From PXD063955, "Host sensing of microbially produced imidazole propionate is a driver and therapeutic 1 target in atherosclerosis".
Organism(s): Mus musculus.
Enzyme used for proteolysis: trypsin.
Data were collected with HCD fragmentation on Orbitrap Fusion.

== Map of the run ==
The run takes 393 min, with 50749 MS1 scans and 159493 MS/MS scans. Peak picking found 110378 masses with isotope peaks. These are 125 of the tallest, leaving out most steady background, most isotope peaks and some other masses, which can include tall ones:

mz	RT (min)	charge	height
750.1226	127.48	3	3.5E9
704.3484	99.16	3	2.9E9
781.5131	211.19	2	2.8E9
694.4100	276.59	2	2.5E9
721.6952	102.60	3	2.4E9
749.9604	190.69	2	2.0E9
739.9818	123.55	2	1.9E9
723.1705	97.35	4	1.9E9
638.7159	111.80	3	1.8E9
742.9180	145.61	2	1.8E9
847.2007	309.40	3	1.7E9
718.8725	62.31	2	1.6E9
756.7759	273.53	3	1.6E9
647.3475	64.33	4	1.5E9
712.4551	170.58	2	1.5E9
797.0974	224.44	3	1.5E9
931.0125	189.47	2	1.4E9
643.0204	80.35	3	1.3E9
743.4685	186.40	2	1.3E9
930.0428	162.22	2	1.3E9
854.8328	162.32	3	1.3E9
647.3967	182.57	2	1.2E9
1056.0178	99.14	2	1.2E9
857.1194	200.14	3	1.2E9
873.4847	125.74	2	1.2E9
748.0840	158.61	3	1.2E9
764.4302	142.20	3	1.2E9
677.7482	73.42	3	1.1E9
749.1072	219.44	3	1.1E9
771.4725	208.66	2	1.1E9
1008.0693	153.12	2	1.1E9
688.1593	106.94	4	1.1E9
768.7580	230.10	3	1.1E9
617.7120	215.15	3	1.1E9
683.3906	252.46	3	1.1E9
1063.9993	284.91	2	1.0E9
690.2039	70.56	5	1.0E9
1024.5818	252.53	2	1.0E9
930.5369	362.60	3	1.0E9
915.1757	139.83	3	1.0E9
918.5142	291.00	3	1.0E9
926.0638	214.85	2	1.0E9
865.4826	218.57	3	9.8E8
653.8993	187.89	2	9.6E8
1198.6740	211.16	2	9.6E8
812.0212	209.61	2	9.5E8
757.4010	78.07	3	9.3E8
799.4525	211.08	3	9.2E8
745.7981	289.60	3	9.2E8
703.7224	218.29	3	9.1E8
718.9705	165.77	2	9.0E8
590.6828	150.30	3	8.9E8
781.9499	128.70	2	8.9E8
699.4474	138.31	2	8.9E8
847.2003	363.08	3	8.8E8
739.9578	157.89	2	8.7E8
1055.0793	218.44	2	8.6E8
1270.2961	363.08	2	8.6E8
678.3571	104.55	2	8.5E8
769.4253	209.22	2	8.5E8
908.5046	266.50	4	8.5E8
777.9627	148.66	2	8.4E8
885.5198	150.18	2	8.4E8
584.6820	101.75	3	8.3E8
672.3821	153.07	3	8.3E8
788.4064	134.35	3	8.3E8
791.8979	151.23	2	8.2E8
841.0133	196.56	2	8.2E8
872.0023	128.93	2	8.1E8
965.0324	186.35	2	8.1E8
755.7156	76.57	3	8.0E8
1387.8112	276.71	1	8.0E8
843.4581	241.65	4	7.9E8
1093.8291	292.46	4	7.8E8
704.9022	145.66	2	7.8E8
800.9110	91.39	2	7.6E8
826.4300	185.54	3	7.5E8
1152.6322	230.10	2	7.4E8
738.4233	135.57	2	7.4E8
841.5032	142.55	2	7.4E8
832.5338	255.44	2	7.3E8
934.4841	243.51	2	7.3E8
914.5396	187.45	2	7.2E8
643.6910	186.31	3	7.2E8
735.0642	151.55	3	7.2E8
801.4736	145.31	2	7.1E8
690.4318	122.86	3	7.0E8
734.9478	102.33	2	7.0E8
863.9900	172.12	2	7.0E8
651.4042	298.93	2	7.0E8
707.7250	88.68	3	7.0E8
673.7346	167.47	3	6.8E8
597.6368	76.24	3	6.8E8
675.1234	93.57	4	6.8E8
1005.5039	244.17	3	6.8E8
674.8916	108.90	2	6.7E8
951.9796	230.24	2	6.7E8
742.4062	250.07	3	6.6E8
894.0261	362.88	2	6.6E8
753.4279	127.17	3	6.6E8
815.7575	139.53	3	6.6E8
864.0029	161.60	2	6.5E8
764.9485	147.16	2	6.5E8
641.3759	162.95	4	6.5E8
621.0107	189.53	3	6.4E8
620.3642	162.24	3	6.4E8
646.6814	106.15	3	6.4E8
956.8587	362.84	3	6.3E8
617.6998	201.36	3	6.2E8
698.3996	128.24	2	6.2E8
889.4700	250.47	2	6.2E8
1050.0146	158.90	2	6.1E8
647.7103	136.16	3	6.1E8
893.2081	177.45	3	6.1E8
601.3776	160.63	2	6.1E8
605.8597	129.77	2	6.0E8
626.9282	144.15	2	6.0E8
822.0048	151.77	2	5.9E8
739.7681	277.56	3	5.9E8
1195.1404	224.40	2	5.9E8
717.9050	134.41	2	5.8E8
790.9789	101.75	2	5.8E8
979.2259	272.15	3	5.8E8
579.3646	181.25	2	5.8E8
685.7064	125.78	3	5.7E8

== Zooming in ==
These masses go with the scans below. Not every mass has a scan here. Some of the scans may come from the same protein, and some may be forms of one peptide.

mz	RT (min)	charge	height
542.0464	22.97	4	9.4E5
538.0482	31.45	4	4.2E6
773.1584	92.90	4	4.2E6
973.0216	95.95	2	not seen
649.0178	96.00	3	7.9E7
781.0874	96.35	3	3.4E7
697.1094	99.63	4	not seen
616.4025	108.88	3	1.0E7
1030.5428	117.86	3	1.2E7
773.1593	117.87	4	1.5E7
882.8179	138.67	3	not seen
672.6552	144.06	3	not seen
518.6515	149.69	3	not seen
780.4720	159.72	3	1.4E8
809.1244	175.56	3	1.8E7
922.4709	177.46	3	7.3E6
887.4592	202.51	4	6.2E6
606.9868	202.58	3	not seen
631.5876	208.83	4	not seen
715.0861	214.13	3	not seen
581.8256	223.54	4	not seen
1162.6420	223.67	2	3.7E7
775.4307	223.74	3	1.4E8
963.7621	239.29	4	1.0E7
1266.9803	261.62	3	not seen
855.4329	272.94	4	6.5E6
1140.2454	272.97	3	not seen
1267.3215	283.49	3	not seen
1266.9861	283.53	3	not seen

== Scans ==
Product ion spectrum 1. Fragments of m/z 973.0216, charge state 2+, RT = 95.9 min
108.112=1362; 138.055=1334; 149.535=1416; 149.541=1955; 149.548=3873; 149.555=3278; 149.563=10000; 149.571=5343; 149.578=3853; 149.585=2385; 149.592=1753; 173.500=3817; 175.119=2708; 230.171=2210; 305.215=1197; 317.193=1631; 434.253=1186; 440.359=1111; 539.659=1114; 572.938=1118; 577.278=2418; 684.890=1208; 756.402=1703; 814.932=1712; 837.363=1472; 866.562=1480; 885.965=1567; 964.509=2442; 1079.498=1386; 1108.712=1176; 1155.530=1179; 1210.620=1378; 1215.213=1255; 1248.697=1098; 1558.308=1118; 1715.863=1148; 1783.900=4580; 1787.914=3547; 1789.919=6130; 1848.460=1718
Assignment: [TMTpro]-EK[TMTpro]LEMEMEAAR, probability 99%
Peak labels:
108.112=1362 <?>; 138.055=1334 <?>; 149.535=1416 <?>; 149.541=1955 <?>; 149.548=3873 <?>; 149.555=3278 <?>; 149.563=10000 <?>; 149.571=5343 <?>; 149.578=3853 <?>; 149.585=2385 <?>; 149.592=1753 <?>; 173.500=3817 <?>; 175.119=2708 <y1>; 230.171=2210 <?>; 305.215=1197 <intact tag>; 317.193=1631 <y3>; 434.253=1186 <b1>; 440.359=1111 <?>; 539.659=1114 <?>; 572.938=1118 <?>; 577.278=2418 <y5>; 684.890=1208 <b6++>; 756.402=1703 <y10++>; 814.932=1712 <b8++>; 837.363=1472 <y7>; 866.562=1480 <b2>; 885.965=1567 <b10++>; 964.509=2442 <precursor-NH3++>; 1079.498=1386 <y9>; 1108.712=1176 <?>; 1155.530=1179 <?>; 1210.620=1378 <?>; 1215.213=1255 <?>; 1248.697=1098 <?>; 1558.308=1118 <?>; 1715.863=1148 <?>; 1783.900=4580 <?>; 1787.914=3547 <?>; 1789.919=6130 <?>; 1848.460=1718 <?>

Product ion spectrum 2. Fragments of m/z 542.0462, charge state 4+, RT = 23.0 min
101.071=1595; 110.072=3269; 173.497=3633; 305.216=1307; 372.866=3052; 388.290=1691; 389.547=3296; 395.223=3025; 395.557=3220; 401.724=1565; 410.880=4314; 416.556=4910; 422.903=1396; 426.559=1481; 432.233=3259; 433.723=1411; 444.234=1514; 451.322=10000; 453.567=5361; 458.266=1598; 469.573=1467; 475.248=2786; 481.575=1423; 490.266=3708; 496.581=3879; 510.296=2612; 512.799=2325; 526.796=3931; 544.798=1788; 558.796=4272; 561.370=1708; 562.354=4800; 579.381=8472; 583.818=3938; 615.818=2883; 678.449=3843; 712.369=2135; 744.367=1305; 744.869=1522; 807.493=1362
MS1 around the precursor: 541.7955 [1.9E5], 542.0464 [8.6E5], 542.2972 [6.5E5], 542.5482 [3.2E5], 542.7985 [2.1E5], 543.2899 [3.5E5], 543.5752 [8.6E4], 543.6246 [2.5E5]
Assignment: [TMTpro]-RM[Oxidation]EELHNQEVQK[TMTpro], probability 99%
Peak labels:
101.071=1595 <immonium Q>; 110.072=3269 <immonium H>; 173.497=3633 <?>; 305.216=1307 <intact tag>; 372.866=3052 <b6+++>; 388.290=1691 <?>; 389.547=3296 <?>; 395.223=3025 <?>; 395.557=3220 <?>; 401.724=1565 <?>; 410.880=4314 <b7+++>; 416.556=4910 <?>; 422.903=1396 <?>; 426.559=1481 <?>; 432.233=3259 <?>; 433.723=1411 <b4++>; 444.234=1514 <?>; 451.322=10000 <y1>; 453.567=5361 <b8+++>; 458.266=1598 <?>; 469.573=1467 <?>; 475.248=2786 <?>; 481.575=1423 <?>; 490.266=3708 <b5++>; 496.581=3879 <b9+++>; 510.296=2612 <?>; 512.799=2325 <?>; 526.796=3931 <?>; 544.798=1788 <?>; 558.796=4272 <b6++>; 561.370=1708 <y2-H2O>; 562.354=4800 <y2-NH3>; 579.381=8472 <y2>; 583.818=3938 <?>; 615.818=2883 <b7++>; 678.449=3843 <y3>; 712.369=2135 <?>; 744.367=1305 <b9++>; 744.869=1522 <b9++ isotope>; 807.493=1362 <y4>

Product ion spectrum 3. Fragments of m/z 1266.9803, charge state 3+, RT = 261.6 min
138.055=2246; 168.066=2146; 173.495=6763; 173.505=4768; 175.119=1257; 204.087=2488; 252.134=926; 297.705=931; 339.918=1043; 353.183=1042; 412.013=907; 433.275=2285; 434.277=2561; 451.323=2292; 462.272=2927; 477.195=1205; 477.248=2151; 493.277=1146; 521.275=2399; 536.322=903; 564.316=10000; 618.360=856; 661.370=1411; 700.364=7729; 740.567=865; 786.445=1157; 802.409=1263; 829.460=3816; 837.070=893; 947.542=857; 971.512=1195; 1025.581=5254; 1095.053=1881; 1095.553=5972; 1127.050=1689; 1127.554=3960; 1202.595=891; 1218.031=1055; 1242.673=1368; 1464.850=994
Assignment: [TMTpro]-GAMPPAPVPPGTPAPPGPATMM[Oxidation]PDGTLGLTPPTTER at M+1, probability 35% / [TMTpro]-GAMPPAPVPPGTPAPPGPATM[Oxidation]MPDGTLGLTPPTTER at M+1, probability 30% / [TMTpro]-GAMPPAPVPPGTPAPP[Oxidation]GPATMMPDGTLGLTPPTTER at M+1, probability 20%
Peak labels, taking the likeliest candidate:
138.055=2246 <?>; 168.066=2146 <?>; 173.495=6763 <?>; 173.505=4768 <?>; 175.119=1257 <y1>; 204.087=2488 <?>; 252.134=926 <int. PPG>; 297.705=931 <?>; 339.918=1043 <?>; 353.183=1042 <int. PPGT>; 412.013=907 <?>; 433.275=2285 <b2>; 434.277=2561 <?>; 451.323=2292 <?>; 462.272=2927 <int. PPAPV>; 477.195=1205 <?>; 477.248=2151 <?>; 493.277=1146 <?>; 521.275=2399 <int. PPGTPA>; 536.322=903 <a3>; 564.316=10000 <b3>; 618.360=856 <?>; 661.370=1411 <b4>; 700.364=7729 <y6>; 740.567=865 <?>; 786.445=1157 <?>; 802.409=1263 <?>; 829.460=3816 <b6>; 837.070=893 <?>; 947.542=857 <?>; 971.512=1195 <y9>; 1025.581=5254 <b8>; 1095.053=1881 <y22-CH4SO++>; 1095.553=5972 <y22-CH4SO++ isotope>; 1127.050=1689 <y22++>; 1127.554=3960 <y22++ isotope>; 1202.595=891 <y24-NH3++>; 1218.031=1055 <?>; 1242.673=1368 <y12>; 1464.850=994 <?>

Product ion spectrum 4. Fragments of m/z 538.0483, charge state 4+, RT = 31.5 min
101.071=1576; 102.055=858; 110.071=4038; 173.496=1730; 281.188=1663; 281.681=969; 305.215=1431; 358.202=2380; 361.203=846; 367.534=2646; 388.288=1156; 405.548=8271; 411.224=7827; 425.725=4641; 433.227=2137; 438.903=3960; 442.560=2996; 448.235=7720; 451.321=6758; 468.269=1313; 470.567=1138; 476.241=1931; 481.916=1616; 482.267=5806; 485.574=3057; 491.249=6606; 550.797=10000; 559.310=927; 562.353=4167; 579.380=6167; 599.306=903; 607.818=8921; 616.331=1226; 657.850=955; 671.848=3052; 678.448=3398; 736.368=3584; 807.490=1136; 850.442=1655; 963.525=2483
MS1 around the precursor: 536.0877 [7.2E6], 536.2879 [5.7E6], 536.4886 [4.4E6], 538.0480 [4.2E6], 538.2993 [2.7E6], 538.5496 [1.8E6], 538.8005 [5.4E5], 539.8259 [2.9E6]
Relative to scan 2, the neutral mass is about 15.99 Da lighter. The peaks in common include that scan's y1, y2, y3 and y4. Moved by the same mass, divided by the ion's charge: that scan's b4++ to 425.725, b5++ to 482.267, b6++ to 550.797, b6+++ to 367.534, b7++ to 607.818.
Assignment: [TMTpro]-RMEELHNQEVQK[TMTpro], probability 99%
Peak labels:
101.071=1576 <immonium Q>; 102.055=858 <immonium E>; 110.071=4038 <immonium H>; 173.496=1730 <?>; 281.188=1663 <?>; 281.681=969 <y2-NH3++>; 305.215=1431 <intact tag>; 358.202=2380 <?>; 361.203=846 <b3++>; 367.534=2646 <b6+++>; 388.288=1156 <?>; 405.548=8271 <b7+++>; 411.224=7827 <?>; 425.725=4641 <b4++>; 433.227=2137 <?>; 438.903=3960 <?>; 442.560=2996 <?>; 448.235=7720 <b8+++>; 451.321=6758 <y1>; 468.269=1313 <?>; 470.567=1138 <?>; 476.241=1931 <?>; 481.916=1616 <?>; 482.267=5806 <b5++>; 485.574=3057 <?>; 491.249=6606 <b9+++>; 550.797=10000 <b6++>; 559.310=927 <?>; 562.353=4167 <y2-NH3>; 579.380=6167 <y2>; 599.306=903 <b7-NH3++>; 607.818=8921 <b7++>; 616.331=1226 <?>; 657.850=955 <?>; 671.848=3052 <b8++>; 678.448=3398 <y3>; 736.368=3584 <b9++>; 807.490=1136 <y4>; 850.442=1655 <b4>; 963.525=2483 <b5>

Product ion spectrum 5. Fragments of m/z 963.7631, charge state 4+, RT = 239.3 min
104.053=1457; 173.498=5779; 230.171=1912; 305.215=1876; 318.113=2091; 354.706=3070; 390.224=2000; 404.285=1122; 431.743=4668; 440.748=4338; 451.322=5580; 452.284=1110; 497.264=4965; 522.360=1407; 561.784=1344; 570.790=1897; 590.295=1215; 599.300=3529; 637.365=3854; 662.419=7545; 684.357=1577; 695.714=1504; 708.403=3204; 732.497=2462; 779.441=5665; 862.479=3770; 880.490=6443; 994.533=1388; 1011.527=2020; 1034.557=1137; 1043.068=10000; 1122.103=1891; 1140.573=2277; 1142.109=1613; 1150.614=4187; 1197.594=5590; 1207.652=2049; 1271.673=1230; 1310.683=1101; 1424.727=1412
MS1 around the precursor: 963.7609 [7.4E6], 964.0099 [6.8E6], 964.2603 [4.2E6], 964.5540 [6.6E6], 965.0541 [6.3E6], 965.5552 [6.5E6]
Assignment: [TMTpro]-FGQAATMEGIGAIGGTPPAFNRPAPGAEFAPNK[TMTpro] at M+1, probability 90%
Peak labels:
104.053=1457 <immonium M>; 173.498=5779 <?>; 230.171=1912 <?>; 305.215=1876 <intact tag>; 318.113=2091 <int. MEG>; 354.706=3070 <?>; 390.224=2000 <?>; 404.285=1122 <?>; 431.743=4668 <?>; 440.748=4338 <?>; 451.322=5580 <y1>; 452.284=1110 <b1>; 497.264=4965 <?>; 522.360=1407 <?>; 561.784=1344 <?>; 570.790=1897 <?>; 590.295=1215 <?>; 599.300=3529 <?>; 637.365=3854 <b3>; 662.419=7545 <y3>; 684.357=1577 <?>; 695.714=1504 <y17+++>; 708.403=3204 <b4>; 732.497=2462 <?>; 779.441=5665 <b5>; 862.479=3770 <b6-H2O>; 880.490=6443 <b6>; 994.533=1388 <y16++>; 1011.527=2020 <b7>; 1034.557=1137 <y17-NH3++>; 1043.068=10000 <y17++>; 1122.103=1891 <y19++>; 1140.573=2277 <b8>; 1142.109=1613 <y20-NH3++>; 1150.614=4187 <y20++>; 1197.594=5590 <b9>; 1207.652=2049 <?>; 1271.673=1230 <?>; 1310.683=1101 <b10>; 1424.727=1412 <?>

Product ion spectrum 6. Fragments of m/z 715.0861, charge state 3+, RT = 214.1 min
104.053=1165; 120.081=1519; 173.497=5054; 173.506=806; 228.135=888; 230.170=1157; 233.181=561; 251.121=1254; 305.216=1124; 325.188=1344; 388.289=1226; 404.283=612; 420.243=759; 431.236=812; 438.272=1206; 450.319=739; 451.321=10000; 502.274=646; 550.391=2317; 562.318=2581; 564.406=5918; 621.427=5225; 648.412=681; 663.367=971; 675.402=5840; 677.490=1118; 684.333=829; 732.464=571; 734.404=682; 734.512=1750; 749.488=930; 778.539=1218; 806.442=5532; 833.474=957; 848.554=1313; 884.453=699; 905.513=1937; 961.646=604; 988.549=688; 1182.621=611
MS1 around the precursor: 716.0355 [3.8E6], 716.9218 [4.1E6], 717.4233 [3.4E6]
Assignment: MFGIDK[TMTpro]DAIVQAVK[TMTpro], probability 90%
Peak labels:
104.053=1165 <immonium M>; 120.081=1519 <immonium F>; 173.497=5054 <?>; 173.506=806 <?>; 228.135=888 <?>; 230.170=1157 <?>; 233.181=561 <?>; 251.121=1254 <a2>; 305.216=1124 <intact tag>; 325.188=1344 <?>; 388.289=1226 <?>; 404.283=612 <?>; 420.243=759 <?>; 431.236=812 <?>; 438.272=1206 <?>; 450.319=739 <?>; 451.321=10000 <y1>; 502.274=646 <?>; 550.391=2317 <y2>; 562.318=2581 <?>; 564.406=5918 <?>; 621.427=5225 <y3>; 648.412=681 <?>; 663.367=971 <int. DK[TMTpro]D>; 675.402=5840 <?>; 677.490=1118 <?>; 684.333=829 <?>; 732.464=571 <y4-NH3>; 734.404=682 <int. DK[TMTpro]DA>; 734.512=1750 <?>; 749.488=930 <y4>; 778.539=1218 <?>; 806.442=5532 <?>; 833.474=957 <?>; 848.554=1313 <y5>; 884.453=699 <?>; 905.513=1937 <?>; 961.646=604 <y6>; 988.549=688 <?>; 1182.621=611 <b8>

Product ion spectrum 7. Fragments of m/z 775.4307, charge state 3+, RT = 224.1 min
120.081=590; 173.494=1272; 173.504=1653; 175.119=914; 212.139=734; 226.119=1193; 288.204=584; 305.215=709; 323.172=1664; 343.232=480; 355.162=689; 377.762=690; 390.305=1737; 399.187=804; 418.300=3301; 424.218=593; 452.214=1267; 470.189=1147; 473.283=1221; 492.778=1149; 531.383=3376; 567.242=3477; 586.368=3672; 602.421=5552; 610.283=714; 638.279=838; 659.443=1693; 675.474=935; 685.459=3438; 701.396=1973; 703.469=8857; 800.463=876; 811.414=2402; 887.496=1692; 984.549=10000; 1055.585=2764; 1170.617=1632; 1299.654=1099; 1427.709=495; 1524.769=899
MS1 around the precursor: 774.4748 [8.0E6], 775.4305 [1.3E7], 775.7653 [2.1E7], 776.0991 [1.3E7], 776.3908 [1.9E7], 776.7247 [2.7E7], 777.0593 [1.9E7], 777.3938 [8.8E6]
Assignment: [TMTpro]-ILATPPQEDAPSVDIANIR, probability 99%
Peak labels:
120.081=590 <?>; 173.494=1272 <?>; 173.504=1653 <?>; 175.119=914 <y1>; 212.139=734 <?>; 226.119=1193 <int. PQ>; 288.204=584 <y2>; 305.215=709 <intact tag>; 323.172=1664 <int. PPQ>; 343.232=480 <?>; 355.162=689 <int. PQE>; 377.762=690 <?>; 390.305=1737 <a1>; 399.187=804 <int. PSVD>; 418.300=3301 <b1>; 424.218=593 <int. TPPQ>; 452.214=1267 <int. PPQE>; 470.189=1147 <int. PQED>; 473.283=1221 <y4>; 492.778=1149 <y9++>; 531.383=3376 <b2>; 567.242=3477 <int. PPQED>; 586.368=3672 <y5>; 602.421=5552 <b3>; 610.283=714 <?>; 638.279=838 <int. PPQEDA>; 659.443=1693 <?>; 675.474=935 <a4>; 685.459=3438 <b4-H2O>; 701.396=1973 <y6>; 703.469=8857 <b4>; 800.463=876 <y7>; 811.414=2402 <y15++>; 887.496=1692 <y8>; 984.549=10000 <y9>; 1055.585=2764 <y10>; 1170.617=1632 <y11>; 1299.654=1099 <y12>; 1427.709=495 <y13>; 1524.769=899 <y14>

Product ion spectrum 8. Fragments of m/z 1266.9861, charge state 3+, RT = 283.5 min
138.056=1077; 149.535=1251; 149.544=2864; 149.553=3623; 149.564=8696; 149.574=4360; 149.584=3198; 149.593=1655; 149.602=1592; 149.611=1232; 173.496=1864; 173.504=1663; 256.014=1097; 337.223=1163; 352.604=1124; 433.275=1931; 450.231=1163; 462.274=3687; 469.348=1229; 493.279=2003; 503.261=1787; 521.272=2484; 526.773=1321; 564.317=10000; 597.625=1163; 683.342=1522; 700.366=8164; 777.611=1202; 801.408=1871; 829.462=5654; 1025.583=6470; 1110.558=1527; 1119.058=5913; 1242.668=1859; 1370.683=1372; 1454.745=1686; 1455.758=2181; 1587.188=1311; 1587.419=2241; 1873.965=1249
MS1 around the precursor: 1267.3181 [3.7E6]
Assignment: [TMTpro]-GAMPPAPVPP[Oxidation]GTPAPPGPATMMPDGTLGLTPPTTER at M+1, probability 65% / [TMTpro]-GAMPPAPVPPGTPAPPGPATMM[Oxidation]PDGTLGLTPPTTER at M+1, probability 5% / [TMTpro]-GAMPPAPVPPGTPAPPGPATM[Oxidation]MPDGTLGLTPPTTER at M+1, probability 5%
Peak labels, taking the likeliest candidate:
138.056=1077 <?>; 149.535=1251 <?>; 149.544=2864 <?>; 149.553=3623 <?>; 149.564=8696 <?>; 149.574=4360 <?>; 149.584=3198 <?>; 149.593=1655 <?>; 149.602=1592 <?>; 149.611=1232 <?>; 173.496=1864 <?>; 173.504=1663 <?>; 256.014=1097 <?>; 337.223=1163 <?>; 352.604=1124 <?>; 433.275=1931 <b2>; 450.231=1163 <?>; 462.274=3687 <int. PPAPV>; 469.348=1229 <?>; 493.279=2003 <?>; 503.261=1787 <?>; 521.272=2484 <int. PPGPAT>; 526.773=1321 <?>; 564.317=10000 <b3>; 597.625=1163 <?>; 683.342=1522 <y6-NH3>; 700.366=8164 <y6>; 777.611=1202 <?>; 801.408=1871 <y7>; 829.462=5654 <b6>; 1025.583=6470 <b8>; 1110.558=1527 <?>; 1119.058=5913 <y22++>; 1242.668=1859 <y12>; 1370.683=1372 <?>; 1454.745=1686 <y14>; 1455.758=2181 <y14 isotope>; 1587.188=1311 <?>; 1587.419=2241 <?>; 1873.965=1249 <?>

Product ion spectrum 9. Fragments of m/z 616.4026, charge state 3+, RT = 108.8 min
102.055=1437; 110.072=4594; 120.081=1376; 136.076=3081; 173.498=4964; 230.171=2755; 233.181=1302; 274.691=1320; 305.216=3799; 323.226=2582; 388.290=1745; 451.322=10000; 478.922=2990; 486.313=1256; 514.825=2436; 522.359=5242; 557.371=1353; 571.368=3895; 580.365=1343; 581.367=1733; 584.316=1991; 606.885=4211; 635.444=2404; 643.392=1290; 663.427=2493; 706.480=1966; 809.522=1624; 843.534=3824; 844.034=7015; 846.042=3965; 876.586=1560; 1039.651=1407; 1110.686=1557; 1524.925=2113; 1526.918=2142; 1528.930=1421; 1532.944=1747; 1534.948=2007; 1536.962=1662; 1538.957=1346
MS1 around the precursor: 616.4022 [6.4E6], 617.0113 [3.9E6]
Assignment: [TMTpro]-K[TMTpro]AYGLALAK[TMTpro], probability 99%
Peak labels:
102.055=1437 <?>; 110.072=4594 <?>; 120.081=1376 <?>; 136.076=3081 <immonium Y>; 173.498=4964 <?>; 230.171=2755 <?>; 233.181=1302 <?>; 274.691=1320 <?>; 305.216=3799 <intact tag>; 323.226=2582 <?>; 388.290=1745 <?>; 451.322=10000 <y1>; 478.922=2990 <?>; 486.313=1256 <b3++>; 514.825=2436 <b4++>; 522.359=5242 <y2>; 557.371=1353 <?>; 571.368=3895 <b5++>; 580.365=1343 <?>; 581.367=1733 <?>; 584.316=1991 <?>; 606.885=4211 <b6++>; 635.444=2404 <y3>; 643.392=1290 <?>; 663.427=2493 <b7++>; 706.480=1966 <y4>; 809.522=1624 <?>; 843.534=3824 <?>; 844.034=7015 <?>; 846.042=3965 <?>; 876.586=1560 <y6>; 1039.651=1407 <y7>; 1110.686=1557 <y8>; 1524.925=2113 <?>; 1526.918=2142 <?>; 1528.930=1421 <?>; 1532.944=1747 <?>; 1534.948=2007 <?>; 1536.962=1662 <?>; 1538.957=1346 <?>

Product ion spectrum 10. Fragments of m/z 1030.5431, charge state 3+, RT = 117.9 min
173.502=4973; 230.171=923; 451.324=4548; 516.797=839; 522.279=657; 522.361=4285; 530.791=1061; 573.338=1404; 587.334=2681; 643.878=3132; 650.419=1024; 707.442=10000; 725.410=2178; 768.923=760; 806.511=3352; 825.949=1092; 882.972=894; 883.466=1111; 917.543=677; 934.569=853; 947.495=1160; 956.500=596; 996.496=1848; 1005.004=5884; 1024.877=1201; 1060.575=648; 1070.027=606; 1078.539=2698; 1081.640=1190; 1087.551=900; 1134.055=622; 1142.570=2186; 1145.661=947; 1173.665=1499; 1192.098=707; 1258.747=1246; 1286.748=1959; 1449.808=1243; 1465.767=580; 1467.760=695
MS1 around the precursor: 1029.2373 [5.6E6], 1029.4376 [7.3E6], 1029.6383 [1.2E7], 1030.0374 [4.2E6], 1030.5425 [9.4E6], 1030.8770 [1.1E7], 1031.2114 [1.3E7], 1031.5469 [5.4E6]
Assignment: [TMTpro]-TSRPENAIIYSNNEDFQVGQAK[TMTpro], probability 99%
Peak labels:
173.502=4973 <?>; 230.171=923 <?>; 451.324=4548 <y1>; 516.797=839 <?>; 522.279=657 <b7-NH3++>; 522.361=4285 <y2>; 530.791=1061 <b7++>; 573.338=1404 <?>; 587.334=2681 <b8++>; 643.878=3132 <b9++>; 650.419=1024 <y3>; 707.442=10000 <y4>; 725.410=2178 <b10++>; 768.923=760 <b11++>; 806.511=3352 <y5>; 825.949=1092 <b12++>; 882.972=894 <b13++>; 883.466=1111 <b13++ isotope>; 917.543=677 <y6-NH3>; 934.569=853 <y6>; 947.495=1160 <b14++>; 956.500=596 <?>; 996.496=1848 <b15-NH3++>; 1005.004=5884 <b15++>; 1024.877=1201 <precursor-NH3+++>; 1060.575=648 <b7>; 1070.027=606 <b16-NH3++>; 1078.539=2698 <b16++>; 1081.640=1190 <y7>; 1087.551=900 <?>; 1134.055=622 <b17-NH3++>; 1142.570=2186 <b17++>; 1145.661=947 <a8>; 1173.665=1499 <b8>; 1192.098=707 <b18++>; 1258.747=1246 <a9>; 1286.748=1959 <b9>; 1449.808=1243 <b10>; 1465.767=580 <?>; 1467.760=695 <?>

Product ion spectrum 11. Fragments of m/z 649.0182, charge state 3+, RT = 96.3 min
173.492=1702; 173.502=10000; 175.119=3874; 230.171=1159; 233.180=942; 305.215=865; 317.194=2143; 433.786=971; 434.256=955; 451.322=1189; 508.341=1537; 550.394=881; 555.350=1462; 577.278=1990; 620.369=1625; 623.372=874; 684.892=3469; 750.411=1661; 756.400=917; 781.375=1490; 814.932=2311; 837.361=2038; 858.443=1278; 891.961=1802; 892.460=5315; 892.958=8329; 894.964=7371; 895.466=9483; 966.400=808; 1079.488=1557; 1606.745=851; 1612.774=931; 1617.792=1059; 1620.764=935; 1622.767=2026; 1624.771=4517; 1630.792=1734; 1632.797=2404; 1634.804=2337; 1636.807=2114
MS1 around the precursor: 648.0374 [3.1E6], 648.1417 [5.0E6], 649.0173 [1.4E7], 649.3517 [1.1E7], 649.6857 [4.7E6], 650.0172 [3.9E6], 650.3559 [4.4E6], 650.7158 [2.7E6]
The same neutral mass as scan 1, at another charge and at about the same time. Recurring here: that scan's b6++, b8++, y1, y3, y5, y7, y9 and y10++.
Assignment: [TMTpro]-EK[TMTpro]LEMEMEAAR, probability 99%
Peak labels:
173.492=1702 <?>; 173.502=10000 <?>; 175.119=3874 <y1>; 230.171=1159 <?>; 233.180=942 <?>; 305.215=865 <intact tag>; 317.194=2143 <y3>; 433.786=971 <b2++>; 434.256=955 <b1>; 451.322=1189 <?>; 508.341=1537 <?>; 550.394=881 <?>; 555.350=1462 <?>; 577.278=1990 <y5>; 620.369=1625 <b5++>; 623.372=874 <?>; 684.892=3469 <b6++>; 750.411=1661 <b7++>; 756.400=917 <y10++>; 781.375=1490 <?>; 814.932=2311 <b8++>; 837.361=2038 <y7>; 858.443=1278 <?>; 891.961=1802 <?>; 892.460=5315 <?>; 892.958=8329 <?>; 894.964=7371 <?>; 895.466=9483 <?>; 966.400=808 <y8>; 1079.488=1557 <y9>; 1606.745=851 <?>; 1612.774=931 <?>; 1617.792=1059 <?>; 1620.764=935 <?>; 1622.767=2026 <?>; 1624.771=4517 <?>; 1630.792=1734 <?>; 1632.797=2404 <?>; 1634.804=2337 <?>; 1636.807=2114 <?>

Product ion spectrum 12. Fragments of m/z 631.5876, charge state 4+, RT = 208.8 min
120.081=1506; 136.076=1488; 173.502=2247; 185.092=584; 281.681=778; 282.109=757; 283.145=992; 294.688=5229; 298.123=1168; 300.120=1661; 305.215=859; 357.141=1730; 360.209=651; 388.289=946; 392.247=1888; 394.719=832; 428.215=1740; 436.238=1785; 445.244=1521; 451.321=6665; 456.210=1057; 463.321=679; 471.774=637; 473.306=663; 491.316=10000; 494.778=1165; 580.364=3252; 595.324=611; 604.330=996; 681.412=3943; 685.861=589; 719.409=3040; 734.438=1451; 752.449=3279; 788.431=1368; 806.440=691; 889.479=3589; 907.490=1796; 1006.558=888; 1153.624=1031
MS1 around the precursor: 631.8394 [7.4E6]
Assignment: [TMTpro]-SVPMSTVFYPSDGVATEK[TMTpro], probability 99%
Peak labels:
120.081=1506 <immonium F>; 136.076=1488 <immonium Y>; 173.502=2247 <?>; 185.092=584 <int. PS>; 281.681=778 <y2-H2O++>; 282.109=757 <int. PSD-H2O>; 283.145=992 <?>; 294.688=5229 <?>; 298.123=1168 <?>; 300.120=1661 <int. PSD>; 305.215=859 <intact tag>; 357.141=1730 <int. PSDG>; 360.209=651 <?>; 388.289=946 <?>; 392.247=1888 <b1>; 394.719=832 <?>; 428.215=1740 <?>; 436.238=1785 <?>; 445.244=1521 <?>; 451.321=6665 <y1>; 456.210=1057 <int. PSDGV>; 463.321=679 <a2>; 471.774=637 <?>; 473.306=663 <b2-H2O>; 491.316=10000 <b2>; 494.778=1165 <?>; 580.364=3252 <y2>; 595.324=611 <y9-H2O++>; 604.330=996 <y9++>; 681.412=3943 <y3>; 685.861=589 <y10++>; 719.409=3040 <b4>; 734.438=1451 <y4-H2O>; 752.449=3279 <y4>; 788.431=1368 <b5-H2O>; 806.440=691 <b5>; 889.479=3589 <b6-H2O>; 907.490=1796 <b6>; 1006.558=888 <b7>; 1153.624=1031 <b8>

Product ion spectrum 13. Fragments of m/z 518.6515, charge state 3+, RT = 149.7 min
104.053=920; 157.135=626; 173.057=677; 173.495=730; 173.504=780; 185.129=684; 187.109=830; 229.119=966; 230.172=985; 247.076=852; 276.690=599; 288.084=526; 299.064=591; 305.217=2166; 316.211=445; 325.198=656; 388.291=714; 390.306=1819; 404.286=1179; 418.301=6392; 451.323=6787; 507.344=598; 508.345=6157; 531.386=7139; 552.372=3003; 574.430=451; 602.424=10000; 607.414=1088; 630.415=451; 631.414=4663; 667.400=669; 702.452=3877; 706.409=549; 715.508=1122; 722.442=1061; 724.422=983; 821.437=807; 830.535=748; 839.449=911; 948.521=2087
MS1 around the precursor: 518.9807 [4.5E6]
Assignment: [TMTpro]-IIALDGDTK[TMTpro], probability 99%
Peak labels:
104.053=920 <?>; 157.135=626 <int. IA-CO>; 173.057=677 <int. DG>; 173.495=730 <?>; 173.504=780 <?>; 185.129=684 <int. IA>; 187.109=830 <?>; 229.119=966 <int. LD>; 230.172=985 <?>; 247.076=852 <?>; 276.690=599 <y2++>; 288.084=526 <int. DGD>; 299.064=591 <?>; 305.217=2166 <intact tag>; 316.211=445 <?>; 325.198=656 <y3-H2O++>; 388.291=714 <?>; 390.306=1819 <a1>; 404.286=1179 <?>; 418.301=6392 <b1>; 451.323=6787 <y1>; 507.344=598 <?>; 508.345=6157 <?>; 531.386=7139 <b2>; 552.372=3003 <y2>; 574.430=451 <a3>; 602.424=10000 <b3>; 607.414=1088 <?>; 630.415=451 <?>; 631.414=4663 <?>; 667.400=669 <y3>; 702.452=3877 <?>; 706.409=549 <y4-H2O>; 715.508=1122 <b4>; 722.442=1061 <?>; 724.422=983 <y4>; 821.437=807 <y5-H2O>; 830.535=748 <b5>; 839.449=911 <y5>; 948.521=2087 <?>
Probably co-isolated: [TMTpro]-VNLAMDVGK[TMTpro], charge 3, m/z 518.98; its peaks: y2 508.345, y3 607.414, b3 631.414, b4 702.452, y4 722.442, b6 948.521

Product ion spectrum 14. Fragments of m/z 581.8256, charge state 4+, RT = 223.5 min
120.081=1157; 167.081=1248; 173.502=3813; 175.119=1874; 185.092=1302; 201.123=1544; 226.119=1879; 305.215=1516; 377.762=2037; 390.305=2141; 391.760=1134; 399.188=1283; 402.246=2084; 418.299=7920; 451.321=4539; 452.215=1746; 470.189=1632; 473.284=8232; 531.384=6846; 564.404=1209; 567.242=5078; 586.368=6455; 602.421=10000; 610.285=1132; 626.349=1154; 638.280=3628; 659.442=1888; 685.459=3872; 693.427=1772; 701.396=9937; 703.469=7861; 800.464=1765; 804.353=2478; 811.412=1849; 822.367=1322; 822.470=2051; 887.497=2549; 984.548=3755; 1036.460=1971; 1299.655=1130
Same neutral mass as scan 7, in a different charge state. Recurring here: that scan's y4, y5, y6, y7, y8, y9, y12 and y15++.
Assignment: [TMTpro]-ILATPPQEDAPSVDIANIR, probability 99%
Peak labels:
120.081=1157 <?>; 167.081=1248 <int. PS-H2O>; 173.502=3813 <?>; 175.119=1874 <y1>; 185.092=1302 <int. PS>; 201.123=1544 <?>; 226.119=1879 <int. PQ>; 305.215=1516 <intact tag>; 377.762=2037 <?>; 390.305=2141 <a1>; 391.760=1134 <?>; 399.188=1283 <int. PSVD>; 402.246=2084 <y3>; 418.299=7920 <b1>; 451.321=4539 <?>; 452.215=1746 <int. PPQE>; 470.189=1632 <int. PQED>; 473.284=8232 <y4>; 531.384=6846 <b2>; 564.404=1209 <?>; 567.242=5078 <int. PPQED>; 586.368=6455 <y5>; 602.421=10000 <b3>; 610.285=1132 <?>; 626.349=1154 <?>; 638.280=3628 <int. PPQEDA>; 659.442=1888 <?>; 685.459=3872 <b4-H2O>; 693.427=1772 <?>; 701.396=9937 <y6>; 703.469=7861 <b4>; 800.464=1765 <y7>; 804.353=2478 <?>; 811.412=1849 <y15++>; 822.367=1322 <?>; 822.470=2051 <?>; 887.497=2549 <y8>; 984.548=3755 <y9>; 1036.460=1971 <?>; 1299.655=1130 <y12>

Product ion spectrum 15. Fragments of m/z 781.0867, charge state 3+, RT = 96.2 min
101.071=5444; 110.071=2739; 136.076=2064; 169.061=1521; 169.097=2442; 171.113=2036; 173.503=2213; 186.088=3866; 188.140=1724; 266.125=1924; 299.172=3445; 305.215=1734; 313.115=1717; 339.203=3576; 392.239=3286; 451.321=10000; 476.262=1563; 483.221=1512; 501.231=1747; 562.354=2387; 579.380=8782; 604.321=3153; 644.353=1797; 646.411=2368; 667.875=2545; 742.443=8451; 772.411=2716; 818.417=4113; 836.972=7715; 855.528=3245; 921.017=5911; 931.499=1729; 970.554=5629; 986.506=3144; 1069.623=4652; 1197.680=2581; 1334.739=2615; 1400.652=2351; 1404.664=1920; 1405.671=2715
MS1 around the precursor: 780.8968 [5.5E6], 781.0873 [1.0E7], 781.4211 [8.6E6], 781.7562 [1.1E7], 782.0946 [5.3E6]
Assignment: LGQSDPAPLQHQVDIYQK[TMTpro], probability 99%
Peak labels:
101.071=5444 <immonium Q>; 110.071=2739 <immonium H>; 136.076=2064 <immonium Y>; 169.061=1521 <?>; 169.097=2442 <int. PA>; 171.113=2036 <b2>; 173.503=2213 <?>; 186.088=3866 <int. GQ>; 188.140=1724 <?>; 266.125=1924 <int. QH>; 299.172=3445 <b3>; 305.215=1734 <intact tag>; 313.115=1717 <?>; 339.203=3576 <int. PLQ>; 392.239=3286 <?>; 451.321=10000 <y1>; 476.262=1563 <int. PLQH>; 483.221=1512 <b5-H2O>; 501.231=1747 <b5>; 562.354=2387 <y2-NH3>; 579.380=8782 <y2>; 604.321=3153 <int. PLQHQ>; 644.353=1797 <int. PAPLQH>; 646.411=2368 <?>; 667.875=2545 <y8++>; 742.443=8451 <y3>; 772.411=2716 <?>; 818.417=4113 <?>; 836.972=7715 <y11++>; 855.528=3245 <y4>; 921.017=5911 <y13++>; 931.499=1729 <?>; 970.554=5629 <y5>; 986.506=3144 <?>; 1069.623=4652 <y6>; 1197.680=2581 <y7>; 1334.739=2615 <y8>; 1400.652=2351 <?>; 1404.664=1920 <?>; 1405.671=2715 <?>

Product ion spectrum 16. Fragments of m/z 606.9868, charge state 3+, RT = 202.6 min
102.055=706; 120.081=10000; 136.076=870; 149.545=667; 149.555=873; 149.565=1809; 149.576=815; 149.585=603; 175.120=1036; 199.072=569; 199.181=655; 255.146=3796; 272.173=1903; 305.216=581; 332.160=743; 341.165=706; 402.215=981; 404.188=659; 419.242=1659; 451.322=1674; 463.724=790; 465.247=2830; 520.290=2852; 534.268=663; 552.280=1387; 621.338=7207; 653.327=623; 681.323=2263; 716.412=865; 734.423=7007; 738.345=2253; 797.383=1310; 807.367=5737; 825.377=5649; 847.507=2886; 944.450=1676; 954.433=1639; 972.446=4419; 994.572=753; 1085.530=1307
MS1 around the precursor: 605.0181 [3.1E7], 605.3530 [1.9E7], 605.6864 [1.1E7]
Assignment: [TMTpro]-C[Carbamidomethyl]SEGSFLLTTFPR, probability 99%
Peak labels:
102.055=706 <immonium E>; 120.081=10000 <immonium F>; 136.076=870 <?>; 149.545=667 <?>; 149.555=873 <?>; 149.565=1809 <?>; 149.576=815 <?>; 149.585=603 <?>; 175.120=1036 <y1>; 199.072=569 <?>; 199.181=655 <?>; 255.146=3796 <y2-NH3>; 272.173=1903 <y2>; 305.216=581 <intact tag>; 332.160=743 <?>; 341.165=706 <?>; 402.215=981 <y3-NH3>; 404.188=659 <?>; 419.242=1659 <y3>; 451.322=1674 <?>; 463.724=790 <?>; 465.247=2830 <b1>; 520.290=2852 <y4>; 534.268=663 <b2-H2O>; 552.280=1387 <b2>; 621.338=7207 <y5>; 653.327=623 <a3>; 681.323=2263 <b3>; 716.412=865 <y6-H2O>; 734.423=7007 <y6>; 738.345=2253 <b4>; 797.383=1310 <a5>; 807.367=5737 <b5-H2O>; 825.377=5649 <b5>; 847.507=2886 <y7>; 944.450=1676 <a6>; 954.433=1639 <b6-H2O>; 972.446=4419 <b6>; 994.572=753 <y8>; 1085.530=1307 <b7>

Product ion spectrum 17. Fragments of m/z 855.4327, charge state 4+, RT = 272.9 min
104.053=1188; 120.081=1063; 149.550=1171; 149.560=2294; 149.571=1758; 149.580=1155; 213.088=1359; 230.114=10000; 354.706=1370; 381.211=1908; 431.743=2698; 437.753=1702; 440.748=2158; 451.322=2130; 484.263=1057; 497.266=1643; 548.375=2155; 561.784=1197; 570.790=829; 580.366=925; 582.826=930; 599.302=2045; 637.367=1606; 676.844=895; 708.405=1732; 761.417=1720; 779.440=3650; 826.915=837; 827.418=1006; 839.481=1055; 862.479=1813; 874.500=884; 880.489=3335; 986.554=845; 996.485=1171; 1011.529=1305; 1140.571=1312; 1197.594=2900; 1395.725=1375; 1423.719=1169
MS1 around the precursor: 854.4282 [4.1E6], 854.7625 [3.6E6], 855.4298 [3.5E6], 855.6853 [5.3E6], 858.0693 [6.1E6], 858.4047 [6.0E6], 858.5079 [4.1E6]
Assignment: [TMTpro]-FGQAATMEGIGAIGGTPPAFNRPAPGAEFAPN, probability 90%
Peak labels:
104.053=1188 <immonium M>; 120.081=1063 <immonium F>; 149.550=1171 <?>; 149.560=2294 <?>; 149.571=1758 <?>; 149.580=1155 <?>; 213.088=1359 <y2-NH3>; 230.114=10000 <y2>; 354.706=1370 <?>; 381.211=1908 <?>; 431.743=2698 <?>; 437.753=1702 <?>; 440.748=2158 <?>; 451.322=2130 <?>; 484.263=1057 <?>; 497.266=1643 <?>; 548.375=2155 <?>; 561.784=1197 <?>; 570.790=829 <?>; 580.366=925 <?>; 582.826=930 <?>; 599.302=2045 <?>; 637.367=1606 <b3>; 676.844=895 <?>; 708.405=1732 <b4>; 761.417=1720 <?>; 779.440=3650 <b5>; 826.915=837 <y16++>; 827.418=1006 <y16++ isotope>; 839.481=1055 <?>; 862.479=1813 <b6-H2O>; 874.500=884 <?>; 880.489=3335 <b6>; 986.554=845 <?>; 996.485=1171 <?>; 1011.529=1305 <b7>; 1140.571=1312 <b8>; 1197.594=2900 <b9>; 1395.725=1375 <?>; 1423.719=1169 <?>

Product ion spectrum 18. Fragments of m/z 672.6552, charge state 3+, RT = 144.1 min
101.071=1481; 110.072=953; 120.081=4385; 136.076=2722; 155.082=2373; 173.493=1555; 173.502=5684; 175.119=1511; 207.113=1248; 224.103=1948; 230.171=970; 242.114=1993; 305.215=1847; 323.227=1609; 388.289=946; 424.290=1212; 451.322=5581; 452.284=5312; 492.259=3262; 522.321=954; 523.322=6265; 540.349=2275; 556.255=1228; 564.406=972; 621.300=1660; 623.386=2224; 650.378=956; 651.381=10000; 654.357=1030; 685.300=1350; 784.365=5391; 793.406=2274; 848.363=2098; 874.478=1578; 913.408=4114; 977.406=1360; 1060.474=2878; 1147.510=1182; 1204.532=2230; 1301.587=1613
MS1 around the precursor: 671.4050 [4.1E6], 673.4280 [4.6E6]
Assignment: [TMTpro]-FAQPGSFEYEYAM[Oxidation]R, probability 99%
Peak labels:
101.071=1481 <immonium Q>; 110.072=953 <?>; 120.081=4385 <immonium F>; 136.076=2722 <immonium Y>; 155.082=2373 <int. PG>; 173.493=1555 <?>; 173.502=5684 <?>; 175.119=1511 <y1>; 207.113=1248 <?>; 224.103=1948 <int. PGS-H2O>; 230.171=970 <?>; 242.114=1993 <int. PGS>; 305.215=1847 <intact tag>; 323.227=1609 <?>; 388.289=946 <?>; 424.290=1212 <a1>; 451.322=5581 <?>; 452.284=5312 <b1>; 492.259=3262 <y4-CH4SO>; 522.321=954 <?>; 523.322=6265 <b2>; 540.349=2275 <?>; 556.255=1228 <y4>; 564.406=972 <?>; 621.300=1660 <y5-CH4SO>; 623.386=2224 <a3>; 650.378=956 <?>; 651.381=10000 <b3>; 654.357=1030 <?>; 685.300=1350 <y5>; 784.365=5391 <y6-CH4SO>; 793.406=2274 <?>; 848.363=2098 <y6>; 874.478=1578 <b6-H2O>; 913.408=4114 <y7-CH4SO>; 977.406=1360 <y7>; 1060.474=2878 <y8-CH4SO>; 1147.510=1182 <y9-CH4SO>; 1204.532=2230 <y10-CH4SO>; 1301.587=1613 <y11-CH4SO>

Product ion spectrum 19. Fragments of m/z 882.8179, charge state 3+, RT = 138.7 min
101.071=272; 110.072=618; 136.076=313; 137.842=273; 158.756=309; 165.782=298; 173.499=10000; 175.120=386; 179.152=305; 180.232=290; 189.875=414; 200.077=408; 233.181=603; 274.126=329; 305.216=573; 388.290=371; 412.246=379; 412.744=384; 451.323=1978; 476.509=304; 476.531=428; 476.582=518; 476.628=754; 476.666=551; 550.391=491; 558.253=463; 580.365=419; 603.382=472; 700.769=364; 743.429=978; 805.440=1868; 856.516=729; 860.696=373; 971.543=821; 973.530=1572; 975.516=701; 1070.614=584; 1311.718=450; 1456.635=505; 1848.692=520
Assignment: [TMTpro]-LGQSDPAPLQHQVDIYQ[Deamidated]K[TMTpro], probability 99%
Peak labels:
101.071=272 <immonium Q>; 110.072=618 <immonium H>; 136.076=313 <immonium Y>; 137.842=273 <?>; 158.756=309 <?>; 165.782=298 <?>; 173.499=10000 <?>; 175.120=386 <?>; 179.152=305 <?>; 180.232=290 <?>; 189.875=414 <?>; 200.077=408 <?>; 233.181=603 <?>; 274.126=329 <?>; 305.216=573 <intact tag>; 388.290=371 <?>; 412.246=379 <?>; 412.744=384 <?>; 451.323=1978 <y1>; 476.509=304 <?>; 476.531=428 <?>; 476.582=518 <?>; 476.628=754 <?>; 476.666=551 <?>; 550.391=491 <?>; 558.253=463 <?>; 580.365=419 <y2>; 603.382=472 <b3>; 700.769=364 <?>; 743.429=978 <y3>; 805.440=1868 <b5>; 856.516=729 <y4>; 860.696=373 <?>; 971.543=821 <y5>; 973.530=1572 <b7>; 975.516=701 <?>; 1070.614=584 <y6>; 1311.718=450 <b10>; 1456.635=505 <?>; 1848.692=520 <?>

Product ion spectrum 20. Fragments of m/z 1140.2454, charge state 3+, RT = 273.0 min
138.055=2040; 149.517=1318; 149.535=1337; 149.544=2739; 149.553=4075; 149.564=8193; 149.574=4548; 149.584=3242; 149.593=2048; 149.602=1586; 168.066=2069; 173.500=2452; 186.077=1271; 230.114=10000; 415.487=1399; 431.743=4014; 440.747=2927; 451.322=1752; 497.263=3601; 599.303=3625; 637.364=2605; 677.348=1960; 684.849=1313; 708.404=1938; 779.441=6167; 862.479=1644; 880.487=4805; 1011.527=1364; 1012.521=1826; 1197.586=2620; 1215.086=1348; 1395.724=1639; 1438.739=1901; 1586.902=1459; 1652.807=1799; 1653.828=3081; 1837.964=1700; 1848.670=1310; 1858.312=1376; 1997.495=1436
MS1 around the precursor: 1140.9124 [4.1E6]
The same neutral mass as scan 17, at another charge and at about the same time. Recurring here: that scan's b3, b4, b5, b6, b7, b9 and y2.
Assignment: [TMTpro]-FGQAATMEGIGAIGGTPPAFNRPAPGAEFAPN, probability 90%
Peak labels:
138.055=2040 <?>; 149.517=1318 <?>; 149.535=1337 <?>; 149.544=2739 <?>; 149.553=4075 <?>; 149.564=8193 <?>; 149.574=4548 <?>; 149.584=3242 <?>; 149.593=2048 <?>; 149.602=1586 <?>; 168.066=2069 <?>; 173.500=2452 <?>; 186.077=1271 <?>; 230.114=10000 <y2>; 415.487=1399 <?>; 431.743=4014 <?>; 440.747=2927 <?>; 451.322=1752 <?>; 497.263=3601 <?>; 599.303=3625 <?>; 637.364=2605 <b3>; 677.348=1960 <?>; 684.849=1313 <?>; 708.404=1938 <b4>; 779.441=6167 <b5>; 862.479=1644 <b6-H2O>; 880.487=4805 <b6>; 1011.527=1364 <b7>; 1012.521=1826 <?>; 1197.586=2620 <b9>; 1215.086=1348 <?>; 1395.724=1639 <?>; 1438.739=1901 <b12>; 1586.902=1459 <?>; 1652.807=1799 <y16>; 1653.828=3081 <?>; 1837.964=1700 <?>; 1848.670=1310 <?>; 1858.312=1376 <?>; 1997.495=1436 <?>

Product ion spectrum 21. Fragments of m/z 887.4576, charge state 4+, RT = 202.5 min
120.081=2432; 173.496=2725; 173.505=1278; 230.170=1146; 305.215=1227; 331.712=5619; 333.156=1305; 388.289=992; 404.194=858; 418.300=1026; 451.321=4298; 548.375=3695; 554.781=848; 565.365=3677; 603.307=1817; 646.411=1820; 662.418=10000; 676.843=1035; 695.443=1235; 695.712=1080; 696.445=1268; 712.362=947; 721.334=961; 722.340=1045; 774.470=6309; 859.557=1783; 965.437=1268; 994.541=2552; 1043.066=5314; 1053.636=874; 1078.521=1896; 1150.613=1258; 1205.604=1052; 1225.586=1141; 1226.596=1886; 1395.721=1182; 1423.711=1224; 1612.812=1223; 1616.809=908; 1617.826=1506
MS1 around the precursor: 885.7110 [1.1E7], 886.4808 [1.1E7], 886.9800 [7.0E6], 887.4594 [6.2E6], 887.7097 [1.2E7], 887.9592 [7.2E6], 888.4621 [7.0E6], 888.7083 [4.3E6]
Assignment: FGQAATMEGIGAIGGTPPAFNRPAPGAEFAPNK[TMTpro], probability 90%
Peak labels:
120.081=2432 <immonium F>; 173.496=2725 <?>; 173.505=1278 <?>; 230.170=1146 <?>; 305.215=1227 <intact tag>; 331.712=5619 <y3++>; 333.156=1305 <b3>; 388.289=992 <?>; 404.194=858 <b4>; 418.300=1026 <?>; 451.321=4298 <y1>; 548.375=3695 <?>; 554.781=848 <?>; 565.365=3677 <y2>; 603.307=1817 <?>; 646.411=1820 <?>; 662.418=10000 <y3>; 676.843=1035 <?>; 695.443=1235 <?>; 695.712=1080 <y17+++>; 696.445=1268 <?>; 712.362=947 <?>; 721.334=961 <?>; 722.340=1045 <?>; 774.470=6309 <?>; 859.557=1783 <?>; 965.437=1268 <?>; 994.541=2552 <y16++>; 1043.066=5314 <y17++>; 1053.636=874 <?>; 1078.521=1896 <?>; 1150.613=1258 <y20++>; 1205.604=1052 <b25++>; 1225.586=1141 <?>; 1226.596=1886 <?>; 1395.721=1182 <?>; 1423.711=1224 <?>; 1612.812=1223 <?>; 1616.809=908 <?>; 1617.826=1506 <?>

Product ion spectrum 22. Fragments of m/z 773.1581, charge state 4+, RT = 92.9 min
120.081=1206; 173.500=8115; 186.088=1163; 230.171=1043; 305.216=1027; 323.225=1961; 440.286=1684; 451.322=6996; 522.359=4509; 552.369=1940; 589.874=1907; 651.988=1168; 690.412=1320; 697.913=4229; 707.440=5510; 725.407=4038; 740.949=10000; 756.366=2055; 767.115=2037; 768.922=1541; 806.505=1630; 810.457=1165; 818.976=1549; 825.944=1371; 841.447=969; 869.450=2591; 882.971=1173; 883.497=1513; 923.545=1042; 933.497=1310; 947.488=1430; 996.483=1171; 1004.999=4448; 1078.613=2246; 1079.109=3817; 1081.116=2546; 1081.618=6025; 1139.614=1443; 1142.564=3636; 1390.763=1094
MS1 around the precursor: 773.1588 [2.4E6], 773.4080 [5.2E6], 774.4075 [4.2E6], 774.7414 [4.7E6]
The same neutral mass as scan 10, in a different charge state, but 25 min earlier. Recurring here: scan 10's b13++, b14++, b15++, b17++, y1, y2, y4 and y5.
Assignment: [TMTpro]-TSRPENAIIYSNNEDFQVGQAK[TMTpro], probability 90%
Peak labels:
120.081=1206 <immonium F>; 173.500=8115 <?>; 186.088=1163 <int. NA>; 230.171=1043 <?>; 305.216=1027 <intact tag>; 323.225=1961 <?>; 440.286=1684 <?>; 451.322=6996 <y1>; 522.359=4509 <y2>; 552.369=1940 <?>; 589.874=1907 <?>; 651.988=1168 <?>; 690.412=1320 <y4-NH3>; 697.913=4229 <?>; 707.440=5510 <y4>; 725.407=4038 <b10++>; 740.949=10000 <?>; 756.366=2055 <?>; 767.115=2037 <?>; 768.922=1541 <b11++>; 806.505=1630 <y5>; 810.457=1165 <?>; 818.976=1549 <?>; 825.944=1371 <b12++>; 841.447=969 <?>; 869.450=2591 <?>; 882.971=1173 <b13++>; 883.497=1513 <?>; 923.545=1042 <?>; 933.497=1310 <?>; 947.488=1430 <b14++>; 996.483=1171 <b15-NH3++>; 1004.999=4448 <b15++>; 1078.613=2246 <?>; 1079.109=3817 <?>; 1081.116=2546 <?>; 1081.618=6025 <?>; 1139.614=1443 <?>; 1142.564=3636 <b17++>; 1390.763=1094 <?>

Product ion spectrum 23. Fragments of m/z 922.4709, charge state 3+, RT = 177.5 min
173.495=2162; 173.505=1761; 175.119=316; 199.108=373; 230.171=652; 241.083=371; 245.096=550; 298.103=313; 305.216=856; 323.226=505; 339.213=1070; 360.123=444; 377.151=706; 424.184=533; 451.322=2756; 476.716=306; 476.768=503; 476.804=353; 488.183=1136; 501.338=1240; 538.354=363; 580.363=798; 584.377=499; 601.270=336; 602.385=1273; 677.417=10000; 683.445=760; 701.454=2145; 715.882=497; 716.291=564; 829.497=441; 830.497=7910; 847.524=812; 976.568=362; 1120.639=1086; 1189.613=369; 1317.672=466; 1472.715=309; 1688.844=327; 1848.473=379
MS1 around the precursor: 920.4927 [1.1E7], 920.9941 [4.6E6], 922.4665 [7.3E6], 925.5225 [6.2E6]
Assignment: [TMTpro]-PVTVEPM[Oxidation]DQLDDEEGLPEK[TMTpro], probability 95%
Peak labels:
173.495=2162 <?>; 173.505=1761 <?>; 175.119=316 <?>; 199.108=373 <?>; 230.171=652 <?>; 241.083=371 <?>; 245.096=550 <int. PM[Oxidation]>; 298.103=313 <?>; 305.216=856 <intact tag>; 323.226=505 <?>; 339.213=1070 <y3++>; 360.123=444 <int. PM[Oxidation]D>; 377.151=706 <?>; 424.184=533 <?>; 451.322=2756 <y1>; 476.716=306 <?>; 476.768=503 <?>; 476.804=353 <?>; 488.183=1136 <int. PM[Oxidation]DQ>; 501.338=1240 <b2>; 538.354=363 <?>; 580.363=798 <y2>; 584.377=499 <b3-H2O>; 601.270=336 <int. PM[Oxidation]DQL>; 602.385=1273 <b3>; 677.417=10000 <y3>; 683.445=760 <b4-H2O>; 701.454=2145 <b4>; 715.882=497 <?>; 716.291=564 <int. PM[Oxidation]DQLD>; 829.497=441 <?>; 830.497=7910 <b5>; 847.524=812 <y5>; 976.568=362 <y6>; 1120.639=1086 <?>; 1189.613=369 <b8>; 1317.672=466 <b9>; 1472.715=309 <?>; 1688.844=327 <?>; 1848.473=379 <?>

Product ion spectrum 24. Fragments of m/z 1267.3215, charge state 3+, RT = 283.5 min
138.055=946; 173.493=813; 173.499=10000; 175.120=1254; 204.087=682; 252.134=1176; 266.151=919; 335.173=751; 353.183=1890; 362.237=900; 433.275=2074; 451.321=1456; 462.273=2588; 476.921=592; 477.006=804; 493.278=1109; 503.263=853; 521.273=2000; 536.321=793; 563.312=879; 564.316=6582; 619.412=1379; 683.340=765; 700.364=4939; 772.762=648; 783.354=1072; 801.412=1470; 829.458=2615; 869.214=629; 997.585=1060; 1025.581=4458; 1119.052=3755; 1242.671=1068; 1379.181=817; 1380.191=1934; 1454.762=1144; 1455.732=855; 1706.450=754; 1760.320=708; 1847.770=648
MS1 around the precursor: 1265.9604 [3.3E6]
Assignment: [TMTpro]-GAMPPAPVPP[Oxidation]GTPAPPGPATMMPDGTLGLTPPTTER at M+2, probability 60% / [TMTpro]-GAMPPAPVPPGTPAPPGPATMM[Oxidation]PDGTLGLTPPTTER at M+2, probability 5% / [TMTpro]-GAMPPAPVPPGTPAPPGPATM[Oxidation]MPDGTLGLTPPTTER at M+2, probability 5% / [TMTpro]-GAMPPAPVPPGTPAPP[Oxidation]GPATMMPDGTLGLTPPTTER at M+2, probability 5%
Peak labels, taking the likeliest candidate:
138.055=946 <?>; 173.493=813 <?>; 173.499=10000 <?>; 175.120=1254 <y1>; 204.087=682 <?>; 252.134=1176 <int. PPG>; 266.151=919 <int. PPA>; 335.173=751 <?>; 353.183=1890 <?>; 362.237=900 <b1>; 433.275=2074 <b2>; 451.321=1456 <?>; 462.273=2588 <int. PPAPV>; 476.921=592 <?>; 477.006=804 <?>; 493.278=1109 <?>; 503.263=853 <?>; 521.273=2000 <int. PPGPAT>; 536.321=793 <a3>; 563.312=879 <?>; 564.316=6582 <b3>; 619.412=1379 <?>; 683.340=765 <y6-NH3>; 700.364=4939 <y6>; 772.762=648 <?>; 783.354=1072 <?>; 801.412=1470 <y7>; 829.458=2615 <b6>; 869.214=629 <?>; 997.585=1060 <a8>; 1025.581=4458 <b8>; 1119.052=3755 <y22++>; 1242.671=1068 <y12>; 1379.181=817 <?>; 1380.191=1934 <?>; 1454.762=1144 <y14>; 1455.732=855 <?>; 1706.450=754 <?>; 1760.320=708 <?>; 1847.770=648 <?>

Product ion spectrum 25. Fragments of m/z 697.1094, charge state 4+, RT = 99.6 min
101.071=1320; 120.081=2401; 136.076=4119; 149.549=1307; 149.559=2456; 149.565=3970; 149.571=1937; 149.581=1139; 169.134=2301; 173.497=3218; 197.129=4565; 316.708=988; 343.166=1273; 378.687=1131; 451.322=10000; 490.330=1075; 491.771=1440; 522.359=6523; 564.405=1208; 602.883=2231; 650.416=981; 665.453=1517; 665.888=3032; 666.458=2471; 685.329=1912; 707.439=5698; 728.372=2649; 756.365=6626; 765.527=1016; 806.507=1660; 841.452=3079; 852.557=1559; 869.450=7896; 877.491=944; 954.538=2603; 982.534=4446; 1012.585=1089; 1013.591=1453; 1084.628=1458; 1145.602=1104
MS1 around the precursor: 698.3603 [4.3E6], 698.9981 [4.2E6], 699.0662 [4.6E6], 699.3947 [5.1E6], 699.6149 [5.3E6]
Relative to scan 22, the neutral mass is about 304.19 Da lighter. The peaks in common include that scan's y1, y2, y4 and y5.
Assignment: TSRPENAIIYSNNEDFQVGQAK[TMTpro], probability 90%
Peak labels:
101.071=1320 <immonium Q>; 120.081=2401 <immonium F>; 136.076=4119 <immonium Y>; 149.549=1307 <?>; 149.559=2456 <?>; 149.565=3970 <?>; 149.571=1937 <?>; 149.581=1139 <?>; 169.134=2301 <?>; 173.497=3218 <?>; 197.129=4565 <?>; 316.708=988 <?>; 343.166=1273 <b6++>; 378.687=1131 <b7++>; 451.322=10000 <y1>; 490.330=1075 <?>; 491.771=1440 <b9++>; 522.359=6523 <y2>; 564.405=1208 <?>; 602.883=2231 <?>; 650.416=981 <y3>; 665.453=1517 <?>; 665.888=3032 <?>; 666.458=2471 <?>; 685.329=1912 <b6>; 707.439=5698 <y4>; 728.372=2649 <a7>; 756.365=6626 <b7>; 765.527=1016 <?>; 806.507=1660 <y5>; 841.452=3079 <a8>; 852.557=1559 <?>; 869.450=7896 <b8>; 877.491=944 <?>; 954.538=2603 <a9>; 982.534=4446 <b9>; 1012.585=1089 <?>; 1013.591=1453 <?>; 1084.628=1458 <?>; 1145.602=1104 <b10>

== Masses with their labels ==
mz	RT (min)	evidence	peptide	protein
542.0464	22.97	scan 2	[TMTpro]-RM[Oxidation]EELHNQEVQK[TMTpro]	Nono
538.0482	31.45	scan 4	[TMTpro]-RMEELHNQEVQK[TMTpro]	Nono
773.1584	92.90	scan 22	[TMTpro]-TSRPENAIIYSNNEDFQVGQAK[TMTpro]	Tkt
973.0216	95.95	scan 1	[TMTpro]-EK[TMTpro]LEMEMEAAR	Nono
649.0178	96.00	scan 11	[TMTpro]-EK[TMTpro]LEMEMEAAR	Nono
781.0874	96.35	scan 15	LGQSDPAPLQHQVDIYQK[TMTpro]	Tkt
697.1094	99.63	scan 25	TSRPENAIIYSNNEDFQVGQAK[TMTpro]	Tkt
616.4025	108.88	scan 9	[TMTpro]-K[TMTpro]AYGLALAK[TMTpro]	Tkt
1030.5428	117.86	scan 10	[TMTpro]-TSRPENAIIYSNNEDFQVGQAK[TMTpro]	Tkt
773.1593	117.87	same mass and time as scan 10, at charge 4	[TMTpro]-TSRPENAIIYSNNEDFQVGQAK[TMTpro]	Tkt
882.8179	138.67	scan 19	[TMTpro]-LGQSDPAPLQHQVDIYQ[Deamidated]K[TMTpro]	Tkt
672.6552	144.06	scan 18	[TMTpro]-FAQPGSFEYEYAM[Oxidation]R	Nono
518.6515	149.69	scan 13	[TMTpro]-IIALDGDTK[TMTpro]	Tkt
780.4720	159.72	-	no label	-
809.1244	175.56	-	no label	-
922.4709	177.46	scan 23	[TMTpro]-PVTVEPM[Oxidation]DQLDDEEGLPEK[TMTpro]	Nono
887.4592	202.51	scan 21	FGQAATMEGIGAIGGTPPAFNRPAPGAEFAPNK[TMTpro]	Nono
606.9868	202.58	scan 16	[TMTpro]-C[Carbamidomethyl]SEGSFLLTTFPR	Nono
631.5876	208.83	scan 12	[TMTpro]-SVPMSTVFYPSDGVATEK[TMTpro]	Tkt
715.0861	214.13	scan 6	MFGIDK[TMTpro]DAIVQAVK[TMTpro]	Tkt
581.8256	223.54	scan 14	[TMTpro]-ILATPPQEDAPSVDIANIR	Tkt
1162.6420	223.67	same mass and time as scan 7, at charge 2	[TMTpro]-ILATPPQEDAPSVDIANIR	Tkt
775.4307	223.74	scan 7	[TMTpro]-ILATPPQEDAPSVDIANIR	Tkt
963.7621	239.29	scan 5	[TMTpro]-FGQAATMEGIGAIGGTPPAFNRPAPGAEFAPNK[TMTpro] at M+1	Nono
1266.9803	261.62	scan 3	[TMTpro]-GAMPPAPVPPGTPAPPGPATMM[Oxidation]PDGTLGLTPPTTER at M+1 (site uncertain)	Nono
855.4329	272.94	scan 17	[TMTpro]-FGQAATMEGIGAIGGTPPAFNRPAPGAEFAPN	Nono
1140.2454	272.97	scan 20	[TMTpro]-FGQAATMEGIGAIGGTPPAFNRPAPGAEFAPN	Nono
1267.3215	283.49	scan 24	[TMTpro]-GAMPPAPVPP[Oxidation]GTPAPPGPATMMPDGTLGLTPPTTER at M+2 (uncertain)	Nono, if the peptide is right
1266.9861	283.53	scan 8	[TMTpro]-GAMPPAPVPP[Oxidation]GTPAPPGPATMMPDGTLGLTPPTTER at M+1 (uncertain)	Nono, if the peptide is right

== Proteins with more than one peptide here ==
- Scans 1, 2, 3, 4, 5, 11, 16, 17, 18, 20, 21 and 23: 8 peptides of Non-POU domain-containing octamer-binding protein (Nono, Q99K48). These scans cover residues 210-241, 259-272, 296-306, 327-338 and 401-469 of its 473 residues. Scans 8 and 24 may belong here too.
- Scans 6, 7, 9, 10, 12, 13, 14, 15, 19, 22 and 25: 7 peptides of Transketolase (Tkt, P40142). These scans cover residues 187-204, 284-302, 319-327, 335-343, 439-456, 472-493 and 604-617 of its 623 residues.